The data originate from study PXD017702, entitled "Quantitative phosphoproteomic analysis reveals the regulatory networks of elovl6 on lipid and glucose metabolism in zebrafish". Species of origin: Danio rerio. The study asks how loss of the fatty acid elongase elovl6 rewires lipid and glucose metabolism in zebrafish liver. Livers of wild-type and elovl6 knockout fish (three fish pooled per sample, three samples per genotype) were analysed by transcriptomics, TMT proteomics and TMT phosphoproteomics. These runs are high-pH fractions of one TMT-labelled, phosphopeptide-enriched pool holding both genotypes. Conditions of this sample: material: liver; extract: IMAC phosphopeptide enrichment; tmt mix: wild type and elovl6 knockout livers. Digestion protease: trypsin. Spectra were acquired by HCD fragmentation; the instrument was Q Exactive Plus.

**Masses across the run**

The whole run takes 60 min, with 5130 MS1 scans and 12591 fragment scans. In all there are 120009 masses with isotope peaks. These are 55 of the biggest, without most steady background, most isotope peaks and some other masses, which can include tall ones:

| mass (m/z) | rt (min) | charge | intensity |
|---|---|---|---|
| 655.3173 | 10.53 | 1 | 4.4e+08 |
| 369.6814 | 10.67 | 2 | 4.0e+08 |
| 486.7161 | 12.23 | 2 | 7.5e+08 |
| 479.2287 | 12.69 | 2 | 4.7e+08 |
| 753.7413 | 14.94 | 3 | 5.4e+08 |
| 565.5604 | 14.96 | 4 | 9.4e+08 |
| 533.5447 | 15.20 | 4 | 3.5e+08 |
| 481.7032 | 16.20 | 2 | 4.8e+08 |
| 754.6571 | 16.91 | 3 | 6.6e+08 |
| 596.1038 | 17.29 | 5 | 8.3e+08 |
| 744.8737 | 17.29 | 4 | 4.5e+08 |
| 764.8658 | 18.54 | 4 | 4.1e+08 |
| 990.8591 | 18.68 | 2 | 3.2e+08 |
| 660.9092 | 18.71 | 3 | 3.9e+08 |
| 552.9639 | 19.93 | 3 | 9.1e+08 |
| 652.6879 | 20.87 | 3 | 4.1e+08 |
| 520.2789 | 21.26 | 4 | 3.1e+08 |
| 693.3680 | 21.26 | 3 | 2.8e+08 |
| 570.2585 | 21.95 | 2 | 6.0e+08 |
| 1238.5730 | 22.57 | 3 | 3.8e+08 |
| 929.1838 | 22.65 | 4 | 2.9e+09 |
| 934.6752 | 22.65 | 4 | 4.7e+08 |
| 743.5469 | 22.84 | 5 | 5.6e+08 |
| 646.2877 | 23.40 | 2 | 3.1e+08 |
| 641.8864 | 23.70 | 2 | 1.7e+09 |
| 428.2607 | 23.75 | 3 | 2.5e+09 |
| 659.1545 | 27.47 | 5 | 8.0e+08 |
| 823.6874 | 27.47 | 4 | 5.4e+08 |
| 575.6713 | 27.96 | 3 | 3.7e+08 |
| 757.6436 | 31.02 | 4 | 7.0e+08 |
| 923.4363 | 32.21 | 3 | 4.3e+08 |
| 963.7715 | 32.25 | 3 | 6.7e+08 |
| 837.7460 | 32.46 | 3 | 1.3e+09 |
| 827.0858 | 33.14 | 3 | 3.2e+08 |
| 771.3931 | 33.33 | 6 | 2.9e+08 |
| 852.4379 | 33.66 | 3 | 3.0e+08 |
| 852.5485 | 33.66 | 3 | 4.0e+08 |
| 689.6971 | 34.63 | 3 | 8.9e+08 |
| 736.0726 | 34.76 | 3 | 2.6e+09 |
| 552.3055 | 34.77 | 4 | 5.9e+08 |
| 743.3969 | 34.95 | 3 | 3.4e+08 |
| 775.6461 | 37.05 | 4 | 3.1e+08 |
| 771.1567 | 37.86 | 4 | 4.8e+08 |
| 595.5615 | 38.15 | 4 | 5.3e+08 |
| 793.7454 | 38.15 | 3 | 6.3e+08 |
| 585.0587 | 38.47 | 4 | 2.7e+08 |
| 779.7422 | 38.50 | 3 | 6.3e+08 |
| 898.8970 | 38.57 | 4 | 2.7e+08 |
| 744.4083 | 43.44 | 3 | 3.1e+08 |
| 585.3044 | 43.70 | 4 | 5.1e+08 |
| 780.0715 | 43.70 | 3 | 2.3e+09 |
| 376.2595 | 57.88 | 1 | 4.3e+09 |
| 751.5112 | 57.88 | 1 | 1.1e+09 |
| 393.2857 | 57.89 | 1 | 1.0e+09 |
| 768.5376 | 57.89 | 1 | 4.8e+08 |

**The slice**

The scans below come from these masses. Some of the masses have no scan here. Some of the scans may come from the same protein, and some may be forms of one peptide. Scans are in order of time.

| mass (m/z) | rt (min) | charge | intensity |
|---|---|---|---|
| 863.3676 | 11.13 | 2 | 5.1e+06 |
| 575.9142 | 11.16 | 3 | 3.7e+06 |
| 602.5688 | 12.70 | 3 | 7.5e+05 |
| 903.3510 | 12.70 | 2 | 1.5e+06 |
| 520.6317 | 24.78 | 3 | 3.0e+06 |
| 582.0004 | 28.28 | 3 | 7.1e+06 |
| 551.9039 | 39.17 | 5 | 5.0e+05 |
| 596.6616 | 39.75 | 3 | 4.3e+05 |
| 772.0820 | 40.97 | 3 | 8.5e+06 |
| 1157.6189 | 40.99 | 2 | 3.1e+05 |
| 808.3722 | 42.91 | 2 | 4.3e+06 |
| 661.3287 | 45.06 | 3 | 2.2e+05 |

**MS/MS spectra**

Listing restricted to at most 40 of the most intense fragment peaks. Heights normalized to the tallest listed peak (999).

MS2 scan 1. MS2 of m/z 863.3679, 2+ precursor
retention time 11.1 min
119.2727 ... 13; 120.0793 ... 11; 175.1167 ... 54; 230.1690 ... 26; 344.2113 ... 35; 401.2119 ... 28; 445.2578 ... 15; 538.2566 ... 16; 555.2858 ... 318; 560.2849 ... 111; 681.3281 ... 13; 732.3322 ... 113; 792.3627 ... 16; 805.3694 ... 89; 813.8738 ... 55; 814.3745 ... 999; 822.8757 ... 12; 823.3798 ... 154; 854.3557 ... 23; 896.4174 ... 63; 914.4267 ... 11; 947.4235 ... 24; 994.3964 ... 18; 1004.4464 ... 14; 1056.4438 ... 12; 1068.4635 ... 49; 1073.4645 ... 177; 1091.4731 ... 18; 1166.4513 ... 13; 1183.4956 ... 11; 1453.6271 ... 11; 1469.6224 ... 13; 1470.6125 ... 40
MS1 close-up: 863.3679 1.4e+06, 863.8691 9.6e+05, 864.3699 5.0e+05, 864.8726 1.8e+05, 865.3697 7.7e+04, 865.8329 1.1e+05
Candidate: [TMT6plex]-NTDGDSQGS[Phospho]PGPER (0.99)
Source protein: Protein unc-93 homolog B1 (unc93b1, F1QYA8)
Fragment ions: 175.12 y1 +R; 401.21 y3 +PE; 555.29 y5 +PG; 994.40 y9; 1166.45 y11 +GD; 344.21 b1 +[TMT6plex]-N; 445.26 b2 +T; 560.28 b3 +D; 732.33 b5 +GD; 947.42 b7 +SQ; 1004.45 b8 +G; 538.26 y5-17; 681.33 y7-98; 896.42 y9-98; 1068.46 y11-98; 1183.50 y12-98; 1073.46 b9-98; 1453.63 b13-98; 814.37 precursor-98^2; 854.36 precursor-18^2; 230.17 cleaved tag

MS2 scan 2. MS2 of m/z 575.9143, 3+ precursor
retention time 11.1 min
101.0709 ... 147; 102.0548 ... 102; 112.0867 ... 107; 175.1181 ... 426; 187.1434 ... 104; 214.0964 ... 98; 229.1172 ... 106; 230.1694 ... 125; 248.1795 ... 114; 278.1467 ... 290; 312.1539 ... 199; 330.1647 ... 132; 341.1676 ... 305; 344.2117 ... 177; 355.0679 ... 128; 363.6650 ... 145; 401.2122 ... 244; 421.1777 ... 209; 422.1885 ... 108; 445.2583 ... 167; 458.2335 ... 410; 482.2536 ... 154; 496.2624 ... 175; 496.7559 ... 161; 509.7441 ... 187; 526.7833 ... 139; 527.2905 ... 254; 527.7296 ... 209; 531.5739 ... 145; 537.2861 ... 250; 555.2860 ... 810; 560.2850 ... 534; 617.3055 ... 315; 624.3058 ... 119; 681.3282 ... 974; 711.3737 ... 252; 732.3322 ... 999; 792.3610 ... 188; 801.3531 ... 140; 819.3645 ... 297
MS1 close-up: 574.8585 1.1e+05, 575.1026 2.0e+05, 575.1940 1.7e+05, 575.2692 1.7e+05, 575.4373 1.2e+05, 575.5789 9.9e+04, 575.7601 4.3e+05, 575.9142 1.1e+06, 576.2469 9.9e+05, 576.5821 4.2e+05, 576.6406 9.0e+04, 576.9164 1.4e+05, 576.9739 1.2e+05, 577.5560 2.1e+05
The same neutral mass as scan 1, in a different charge state and at about the same time. Recurring here: scan 1's b1, b2, b3, b5, y1, y3 and y5.
Candidate: [TMT6plex]-NTDGDSQGS[Phospho]PGPER (0.99)
Source protein: Protein unc-93 homolog B1 (unc93b1, F1QYA8)
Fragment ions: 175.12 y1 +R; 401.21 y3 +PE; 458.23 y4 +G; 555.29 y5 +P; 278.15 y5^2; 344.21 b1 +[TMT6plex]-N; 445.26 b2 +T; 560.29 b3 +D; 617.31 b4 +G; 732.33 b5 +D; 819.36 b6 +S; 624.31 y6-98; 681.33 y7-98; 341.17 y7-98^2; 801.35 b6-18; 101.07 imm. Q; 102.05 imm. E; 112.09 imm. R-17; 230.17 cleaved tag

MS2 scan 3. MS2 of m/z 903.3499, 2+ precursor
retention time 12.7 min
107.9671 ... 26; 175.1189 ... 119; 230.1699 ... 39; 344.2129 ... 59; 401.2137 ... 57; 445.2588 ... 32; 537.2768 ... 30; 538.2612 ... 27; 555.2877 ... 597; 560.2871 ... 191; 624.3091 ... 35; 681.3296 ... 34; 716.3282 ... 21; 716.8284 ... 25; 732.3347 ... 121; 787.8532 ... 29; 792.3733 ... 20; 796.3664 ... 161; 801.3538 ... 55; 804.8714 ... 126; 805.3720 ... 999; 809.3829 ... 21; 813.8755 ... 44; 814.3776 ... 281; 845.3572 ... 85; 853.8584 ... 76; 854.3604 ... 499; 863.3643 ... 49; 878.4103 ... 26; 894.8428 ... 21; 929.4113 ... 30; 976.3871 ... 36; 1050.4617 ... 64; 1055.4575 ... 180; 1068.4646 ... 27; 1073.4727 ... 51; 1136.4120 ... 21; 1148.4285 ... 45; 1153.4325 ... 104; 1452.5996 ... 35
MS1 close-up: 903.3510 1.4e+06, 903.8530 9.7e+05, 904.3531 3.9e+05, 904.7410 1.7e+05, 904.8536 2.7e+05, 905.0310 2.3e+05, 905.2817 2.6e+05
Compared with scan 1, the neutral mass is about 79.96 Da heavier. Recurring here: that scan's b1, b2, b3, b5, y1, y3 and y5.
Candidate: [TMT6plex]-NTDGDS[Phospho]QGS[Phospho]PGPER (0.99)
Source protein: Protein unc-93 homolog B1 (unc93b1, F1QYA8)
Fragment ions: 175.12 y1 +R; 401.21 y3 +PE; 555.29 y5 +PG; 344.21 b1 +[TMT6plex]-N; 445.26 b2 +T; 560.29 b3 +D; 732.33 b5 +GD; 537.28 y5-18; 538.26 y5-17; 624.31 y6-98; 681.33 y7-98; 809.38 y8-98; 976.39 y9-98; 1148.43 y11-98; 801.35 b6-98; 929.41 b7-98; 1153.43 b9-98; 854.36 precursor-98^2; 894.84 precursor-17^2; 230.17 cleaved tag

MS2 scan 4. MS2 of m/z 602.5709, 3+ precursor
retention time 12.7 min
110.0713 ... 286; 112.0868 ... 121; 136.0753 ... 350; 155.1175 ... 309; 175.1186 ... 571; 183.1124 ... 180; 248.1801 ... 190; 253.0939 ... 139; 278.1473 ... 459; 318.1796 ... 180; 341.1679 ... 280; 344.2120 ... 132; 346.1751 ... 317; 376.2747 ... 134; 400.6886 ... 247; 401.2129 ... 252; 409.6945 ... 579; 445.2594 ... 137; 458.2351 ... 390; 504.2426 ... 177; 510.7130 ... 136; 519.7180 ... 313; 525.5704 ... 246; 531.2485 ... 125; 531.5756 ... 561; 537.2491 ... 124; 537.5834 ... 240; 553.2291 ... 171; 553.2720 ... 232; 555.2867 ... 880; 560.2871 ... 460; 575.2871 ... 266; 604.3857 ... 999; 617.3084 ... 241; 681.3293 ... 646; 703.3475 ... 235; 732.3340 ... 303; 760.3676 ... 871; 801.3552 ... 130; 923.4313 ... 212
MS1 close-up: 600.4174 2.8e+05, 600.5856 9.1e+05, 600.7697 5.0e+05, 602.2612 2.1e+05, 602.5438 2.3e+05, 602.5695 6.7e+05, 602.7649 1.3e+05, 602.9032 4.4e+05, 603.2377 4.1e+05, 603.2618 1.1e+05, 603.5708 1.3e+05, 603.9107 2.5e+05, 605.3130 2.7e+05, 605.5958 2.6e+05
The same neutral mass as scan 3, at another charge and at about the same time. The peaks in common include scan 3's b1, b2, b3, b5, y1, y3 and y5.
Candidate: [TMT6plex]-NTDGDS[Phospho]QGS[Phospho]PGPER (0.99)
Source protein: Protein unc-93 homolog B1 (unc93b1, F1QYA8)
Fragment ions: 175.12 y1 +R; 401.21 y3 +PE; 458.24 y4 +G; 555.29 y5 +P; 278.15 y5^2; 344.21 b1 +[TMT6plex]-N; 445.26 b2 +T; 560.29 b3 +D; 617.31 b4 +G; 732.33 b5 +D; 681.33 y7-98; 341.17 y7-98^2; 801.36 b6-98; 112.09 imm. R-17

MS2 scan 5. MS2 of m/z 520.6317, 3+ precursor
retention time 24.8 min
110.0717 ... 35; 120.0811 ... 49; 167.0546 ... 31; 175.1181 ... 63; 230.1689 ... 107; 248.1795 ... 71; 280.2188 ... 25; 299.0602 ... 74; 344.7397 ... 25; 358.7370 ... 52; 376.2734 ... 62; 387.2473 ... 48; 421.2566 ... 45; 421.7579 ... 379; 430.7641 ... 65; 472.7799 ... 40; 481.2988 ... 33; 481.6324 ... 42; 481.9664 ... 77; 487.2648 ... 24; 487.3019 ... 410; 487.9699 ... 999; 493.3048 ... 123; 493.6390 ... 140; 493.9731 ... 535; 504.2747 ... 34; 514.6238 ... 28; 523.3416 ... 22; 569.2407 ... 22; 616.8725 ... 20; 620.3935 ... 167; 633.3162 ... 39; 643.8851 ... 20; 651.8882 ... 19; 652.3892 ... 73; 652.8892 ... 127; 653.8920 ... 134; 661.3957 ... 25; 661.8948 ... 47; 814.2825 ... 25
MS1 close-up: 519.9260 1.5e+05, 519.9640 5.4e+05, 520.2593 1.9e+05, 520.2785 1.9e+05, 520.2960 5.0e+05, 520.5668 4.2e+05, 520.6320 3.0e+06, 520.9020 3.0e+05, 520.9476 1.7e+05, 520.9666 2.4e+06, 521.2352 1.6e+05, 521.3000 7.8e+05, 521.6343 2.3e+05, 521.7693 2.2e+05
Candidate: [TMT6plex]-K[TMT6plex]EGS[Phospho]PFK[TMT6plex] (0.99)
Source protein: 28S rRNA (Cytosine(4447)-C(5))-methyltransferase (nop2, A0A8M1P6F7)
Fragment ions: 376.27 y1 +K[TMT6plex]; 523.34 y2 +F; 620.39 y3 +P; 358.74 b2^2 +[TMT6plex]-K[TMT6plex]E; 387.25 b3^2 +G; 421.76 b4-98^2; 487.97 precursor-98^3; 514.62 precursor-18^3; 120.08 imm. F; 230.17 cleaved tag

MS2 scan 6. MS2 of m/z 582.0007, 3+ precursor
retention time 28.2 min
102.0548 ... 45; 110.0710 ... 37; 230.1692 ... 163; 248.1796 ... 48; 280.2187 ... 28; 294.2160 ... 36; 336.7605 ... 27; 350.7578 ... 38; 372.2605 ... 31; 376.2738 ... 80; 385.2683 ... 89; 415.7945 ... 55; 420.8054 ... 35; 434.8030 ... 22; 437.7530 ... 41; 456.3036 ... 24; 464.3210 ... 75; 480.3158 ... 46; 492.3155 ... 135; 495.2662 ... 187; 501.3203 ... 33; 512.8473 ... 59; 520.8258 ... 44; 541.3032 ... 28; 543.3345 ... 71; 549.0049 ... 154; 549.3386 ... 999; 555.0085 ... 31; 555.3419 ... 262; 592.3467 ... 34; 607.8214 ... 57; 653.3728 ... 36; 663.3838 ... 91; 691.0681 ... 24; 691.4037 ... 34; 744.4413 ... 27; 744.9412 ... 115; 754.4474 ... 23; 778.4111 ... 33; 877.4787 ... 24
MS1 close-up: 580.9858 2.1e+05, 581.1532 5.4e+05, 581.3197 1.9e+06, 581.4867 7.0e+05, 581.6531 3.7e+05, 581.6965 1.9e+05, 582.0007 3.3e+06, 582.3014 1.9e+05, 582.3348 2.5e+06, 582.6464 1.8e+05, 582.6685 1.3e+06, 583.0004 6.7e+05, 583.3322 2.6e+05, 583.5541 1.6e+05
Candidate: [TMT6plex]-K[TMT6plex]LS[Phospho]VDASEK[TMT6plex] (0.99)
Source protein: Ankyrin repeat domain-containing protein SOWAHD (sowahd, A0A8M9QL15)
Fragment ions: 376.27 y1 +K[TMT6plex]; 592.35 y3 +SE; 663.38 y4 +A; 778.41 y5 +D; 877.48 y6 +V; 294.22 b1^2 +[TMT6plex]-K[TMT6plex]; 350.76 b2^2 +L; 541.30 b5^2 +S[Phospho]VD; 385.27 b3-98^2; 434.80 b4-98^2; 492.32 b5-98^2; 549.34 precursor-98^3; 102.05 imm. E; 230.17 cleaved tag

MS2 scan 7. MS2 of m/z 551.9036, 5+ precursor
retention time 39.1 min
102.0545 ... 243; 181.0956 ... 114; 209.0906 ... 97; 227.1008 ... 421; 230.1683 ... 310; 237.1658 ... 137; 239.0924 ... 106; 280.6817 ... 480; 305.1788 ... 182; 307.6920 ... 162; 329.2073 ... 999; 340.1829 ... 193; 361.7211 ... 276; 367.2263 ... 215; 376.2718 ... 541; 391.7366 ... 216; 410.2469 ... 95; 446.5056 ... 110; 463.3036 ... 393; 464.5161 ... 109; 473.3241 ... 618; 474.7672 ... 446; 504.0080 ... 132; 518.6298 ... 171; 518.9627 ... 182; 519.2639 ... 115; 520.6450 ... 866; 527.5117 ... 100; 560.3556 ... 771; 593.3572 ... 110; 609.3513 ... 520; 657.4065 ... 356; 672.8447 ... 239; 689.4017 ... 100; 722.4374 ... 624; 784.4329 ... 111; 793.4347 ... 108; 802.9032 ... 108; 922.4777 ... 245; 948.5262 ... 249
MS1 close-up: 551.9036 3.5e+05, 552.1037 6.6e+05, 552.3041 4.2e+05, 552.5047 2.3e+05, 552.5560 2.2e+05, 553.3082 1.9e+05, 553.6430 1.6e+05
Candidate: [TMT6plex]-HLELPEISS[Phospho]PK[TMT6plex]EAEPPSK[TMT6plex] (0.80) or [TMT6plex]-HLELPEIS[Phospho]SPK[TMT6plex]EAEPPSK[TMT6plex] (0.20)
Source protein: Ribonuclease H2 subunit B (rnaseh2b, Q7ZUH0)
Fragment ions (best match): 376.27 y1 +K[TMT6plex]; 463.30 y2 +S; 560.36 y3 +P; 280.68 y3^2; 657.41 y4 +P; 329.21 y4^2; 367.23 b1 +[TMT6plex]-H; 609.35 b3 +LE; 305.18 b3^2; 722.44 b4 +L; 361.72 b4^2; 410.25 b5^2 +P; 948.53 b6 +E; 474.77 b6^2; 209.09 internal PE-18; 227.10 internal PE; 340.18 internal ELP; 784.43 internal PK[TMT6plex]EAE; 102.05 imm. E; 230.17 cleaved tag

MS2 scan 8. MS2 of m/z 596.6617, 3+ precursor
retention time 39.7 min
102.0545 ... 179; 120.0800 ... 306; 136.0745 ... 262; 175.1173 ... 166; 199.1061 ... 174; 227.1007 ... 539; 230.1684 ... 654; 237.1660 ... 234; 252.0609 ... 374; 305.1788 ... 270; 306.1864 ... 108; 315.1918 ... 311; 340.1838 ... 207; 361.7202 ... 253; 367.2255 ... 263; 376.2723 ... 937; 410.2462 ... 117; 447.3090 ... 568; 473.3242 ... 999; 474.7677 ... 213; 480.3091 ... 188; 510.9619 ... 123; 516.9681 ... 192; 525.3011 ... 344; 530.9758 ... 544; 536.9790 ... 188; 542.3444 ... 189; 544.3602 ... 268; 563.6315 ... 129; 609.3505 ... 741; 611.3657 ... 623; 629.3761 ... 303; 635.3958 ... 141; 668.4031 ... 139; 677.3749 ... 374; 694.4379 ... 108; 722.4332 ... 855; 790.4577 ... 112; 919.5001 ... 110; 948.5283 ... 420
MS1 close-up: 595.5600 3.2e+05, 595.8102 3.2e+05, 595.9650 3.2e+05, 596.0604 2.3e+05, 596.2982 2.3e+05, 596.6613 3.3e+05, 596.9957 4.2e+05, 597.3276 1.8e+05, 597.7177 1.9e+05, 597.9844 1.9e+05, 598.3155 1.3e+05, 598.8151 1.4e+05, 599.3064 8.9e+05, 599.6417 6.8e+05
Candidate: [TMT6plex]-HLELPEISS[Phospho]PK[TMT6plex] (0.95)
Source protein: Ribonuclease H2 subunit B (rnaseh2b, Q7ZUH0)
Fragment ions: 376.27 y1 +K[TMT6plex]; 473.32 y2 +P; 237.17 y2^2; 367.23 b1 +[TMT6plex]-H; 480.31 b2 +L; 609.35 b3 +E; 305.18 b3^2; 722.43 b4 +L; 361.72 b4^2; 410.25 b5^2 +P; 948.53 b6 +E; 474.77 b6^2; 542.34 y3-98; 629.38 y4-98; 315.19 y4-98^2; 694.44 a4; 199.11 internal PE-28; 227.10 internal PE; 340.18 internal ELP; 102.05 imm. E; 230.17 cleaved tag

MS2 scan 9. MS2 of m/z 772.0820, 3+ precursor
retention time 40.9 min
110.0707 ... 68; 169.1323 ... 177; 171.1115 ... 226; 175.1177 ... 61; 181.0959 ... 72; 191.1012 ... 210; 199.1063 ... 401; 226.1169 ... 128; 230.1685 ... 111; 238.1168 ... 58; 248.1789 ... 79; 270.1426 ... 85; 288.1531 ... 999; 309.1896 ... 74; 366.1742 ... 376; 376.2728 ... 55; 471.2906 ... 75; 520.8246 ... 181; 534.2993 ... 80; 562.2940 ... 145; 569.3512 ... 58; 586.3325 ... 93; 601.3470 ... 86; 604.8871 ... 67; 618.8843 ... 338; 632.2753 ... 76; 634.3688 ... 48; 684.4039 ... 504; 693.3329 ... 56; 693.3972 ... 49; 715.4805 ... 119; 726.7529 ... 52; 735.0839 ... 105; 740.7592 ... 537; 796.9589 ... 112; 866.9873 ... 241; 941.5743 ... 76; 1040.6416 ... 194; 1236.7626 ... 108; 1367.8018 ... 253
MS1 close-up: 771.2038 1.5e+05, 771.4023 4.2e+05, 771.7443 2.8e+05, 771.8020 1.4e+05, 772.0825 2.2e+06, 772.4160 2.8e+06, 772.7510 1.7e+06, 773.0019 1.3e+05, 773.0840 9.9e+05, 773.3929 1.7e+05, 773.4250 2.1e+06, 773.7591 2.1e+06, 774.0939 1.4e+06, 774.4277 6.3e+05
Candidate: [TMT6plex]-GAK[TMT6plex]PEVPVMPQGT[Phospho]PVPTA (0.99)
Source protein: DNA-(apurinic or apyrimidinic site) lyase (rps3, Q7ZVD9)
Fragment ions: 191.10 y2 +TA; 288.15 y3 +P; 715.48 b3 +[TMT6plex]-GAK[TMT6plex]; 941.57 b5 +PE; 471.29 b5^2; 1040.64 b6 +V; 520.82 b6^2; 569.35 b7^2 +P; 1236.76 b8 +V; 618.88 b8^2; 1367.80 b9 +M; 684.40 b9^2; 796.96 b11^2 +PQ; 270.14 y3-18; 866.99 b13-98^2; 171.11 internal PT-28; 181.10 internal PT-18; 199.11 internal PT; 226.12 internal PQ; 230.17 cleaved tag

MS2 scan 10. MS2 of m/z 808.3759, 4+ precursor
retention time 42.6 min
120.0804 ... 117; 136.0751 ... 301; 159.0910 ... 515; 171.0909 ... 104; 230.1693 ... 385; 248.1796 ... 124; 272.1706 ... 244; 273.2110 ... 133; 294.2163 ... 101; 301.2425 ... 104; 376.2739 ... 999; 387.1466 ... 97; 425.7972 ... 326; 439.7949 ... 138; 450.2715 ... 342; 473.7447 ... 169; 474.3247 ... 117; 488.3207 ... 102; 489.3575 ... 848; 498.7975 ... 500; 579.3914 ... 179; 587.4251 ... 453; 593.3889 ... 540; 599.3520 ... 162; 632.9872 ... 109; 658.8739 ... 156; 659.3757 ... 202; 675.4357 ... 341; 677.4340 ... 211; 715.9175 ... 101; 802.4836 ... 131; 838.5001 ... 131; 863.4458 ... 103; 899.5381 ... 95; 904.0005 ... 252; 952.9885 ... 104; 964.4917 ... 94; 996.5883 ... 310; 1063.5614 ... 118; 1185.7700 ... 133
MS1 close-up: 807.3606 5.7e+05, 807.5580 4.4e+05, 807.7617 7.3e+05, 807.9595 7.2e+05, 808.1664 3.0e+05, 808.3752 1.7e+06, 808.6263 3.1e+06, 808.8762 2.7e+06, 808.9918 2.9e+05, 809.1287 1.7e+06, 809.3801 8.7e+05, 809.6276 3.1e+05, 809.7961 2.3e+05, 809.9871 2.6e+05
Candidate: [TMT6plex]-M[Oxidation]LSTGQTVQDTQS[Phospho]SGGGGTGGC[Carbamidomethyl]YWLK[TMT6plex] (0.25) or [TMT6plex]-M[Oxidation]LSTGQTVQDTQSS[Phospho]GGGGTGGC[Carbamidomethyl]YWLK[TMT6plex] (0.25) or [TMT6plex]-M[Oxidation]LSTGQTVQDTQSSGGGGT[Phospho]GGC[Carbamidomethyl]YWLK[TMT6plex] (0.20) or [TMT6plex]-M[Oxidation]LSTGQTVQDT[Phospho]QSSGGGGTGGC[Carbamidomethyl]YWLK[TMT6plex] (0.15)
Source protein: Metal cation symporter ZIP14 (slc39a14, A0A0G2KQY6)
Fragment ions (best match): 376.27 y1 +K[TMT6plex]; 489.36 y2 +L; 675.44 y3 +W; 838.50 y4 +Y; 863.45 b6; 964.49 b7 +T; 1063.56 b8 +V; 136.08 imm. Y; 159.09 imm. W; 230.17 cleaved tag

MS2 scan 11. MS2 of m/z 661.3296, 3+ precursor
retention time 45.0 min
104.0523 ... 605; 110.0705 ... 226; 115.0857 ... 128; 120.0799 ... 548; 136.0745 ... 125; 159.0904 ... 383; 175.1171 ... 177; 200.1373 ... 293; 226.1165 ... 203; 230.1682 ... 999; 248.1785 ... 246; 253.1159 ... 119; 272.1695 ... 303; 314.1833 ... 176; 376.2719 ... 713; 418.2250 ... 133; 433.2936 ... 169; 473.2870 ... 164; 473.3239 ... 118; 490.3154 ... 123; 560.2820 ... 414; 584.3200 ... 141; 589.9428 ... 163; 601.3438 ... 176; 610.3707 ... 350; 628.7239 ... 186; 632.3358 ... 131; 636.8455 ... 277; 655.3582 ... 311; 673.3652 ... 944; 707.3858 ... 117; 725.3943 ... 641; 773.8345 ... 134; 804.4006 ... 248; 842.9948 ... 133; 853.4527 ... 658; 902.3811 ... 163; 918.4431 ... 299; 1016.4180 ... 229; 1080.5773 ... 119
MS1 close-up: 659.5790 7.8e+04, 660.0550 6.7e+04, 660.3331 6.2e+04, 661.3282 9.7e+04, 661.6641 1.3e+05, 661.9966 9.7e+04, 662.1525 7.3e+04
Candidate: [TMT6plex]-SSSS[Phospho]LMNIQDK[TMT6plex]FS (0.45) or [TMT6plex]-SSS[Phospho]SLMNIQDK[TMT6plex]FS (0.30) or [TMT6plex]-SS[Phospho]SSLMNIQDK[TMT6plex]FS (0.15) or [TMT6plex]-S[Phospho]SSSLMNIQDK[TMT6plex]FS (0.05)
Source protein: Osteopetrosis-associated transmembrane protein 1 precursor (ostm1, A0AB13A3U1)
Fragment ions (best match): 253.12 y2 +FS; 610.37 y3 +K[TMT6plex]; 725.39 y4 +D; 853.45 y5 +Q; 1080.58 y7 +NI; 902.38 b6; 1016.42 b7 +N; 707.39 y4-18; 418.23 y5-18^2; 560.28 b4-98; 673.37 b5-98; 804.40 b6-98; 918.44 b7-98; 473.29 internal DK[TMT6plex]; 601.34 internal QDK[TMT6plex]; 104.05 imm. M; 120.08 imm. F; 230.17 cleaved tag

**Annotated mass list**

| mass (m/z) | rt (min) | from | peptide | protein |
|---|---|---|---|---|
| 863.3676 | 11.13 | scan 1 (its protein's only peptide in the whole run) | [TMT6plex]-NTDGDSQGS[Phospho]PGPER | unc93b1 (rests on one peptide) |
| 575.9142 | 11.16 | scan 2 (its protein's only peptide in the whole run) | [TMT6plex]-NTDGDSQGS[Phospho]PGPER | unc93b1 (rests on one peptide) |
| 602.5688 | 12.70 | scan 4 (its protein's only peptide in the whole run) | [TMT6plex]-NTDGDS[Phospho]QGS[Phospho]PGPER | unc93b1 (rests on one peptide) |
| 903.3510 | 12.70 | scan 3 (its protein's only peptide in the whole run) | [TMT6plex]-NTDGDS[Phospho]QGS[Phospho]PGPER | unc93b1 (rests on one peptide) |
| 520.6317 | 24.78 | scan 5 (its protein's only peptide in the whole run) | [TMT6plex]-K[TMT6plex]EGS[Phospho]PFK[TMT6plex] | nop2 (rests on one peptide) |
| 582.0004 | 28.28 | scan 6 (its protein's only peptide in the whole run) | [TMT6plex]-K[TMT6plex]LS[Phospho]VDASEK[TMT6plex] | sowahd (rests on one peptide) |
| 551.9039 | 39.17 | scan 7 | [TMT6plex]-HLELPEISS[Phospho]PK[TMT6plex]EAEPPSK[TMT6plex] (site uncertain) | rnaseh2b |
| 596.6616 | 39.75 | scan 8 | [TMT6plex]-HLELPEISS[Phospho]PK[TMT6plex] | rnaseh2b |
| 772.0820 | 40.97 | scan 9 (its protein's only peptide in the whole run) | [TMT6plex]-GAK[TMT6plex]PEVPVMPQGT[Phospho]PVPTA | rps3 (rests on one peptide) |
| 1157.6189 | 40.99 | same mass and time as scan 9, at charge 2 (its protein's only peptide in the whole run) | [TMT6plex]-GAK[TMT6plex]PEVPVMPQGT[Phospho]PVPTA | rps3 (rests on one peptide) |
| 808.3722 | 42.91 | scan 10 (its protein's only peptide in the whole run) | [TMT6plex]-M[Oxidation]LSTGQTVQDTQS[Phospho]SGGGGTGGC[Carbamidomethyl]YWLK[TMT6plex] (site uncertain) | slc39a14 (rests on one peptide) |
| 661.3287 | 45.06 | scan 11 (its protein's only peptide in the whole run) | [TMT6plex]-SSSS[Phospho]LMNIQDK[TMT6plex]FS (site uncertain) | ostm1 (rests on one peptide) |

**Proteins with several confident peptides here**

- Scans 7 and 8: 2 peptides of Ribonuclease H2 subunit B (rnaseh2b, Q7ZUH0). These scans cover residues 137-154 of its 216 residues.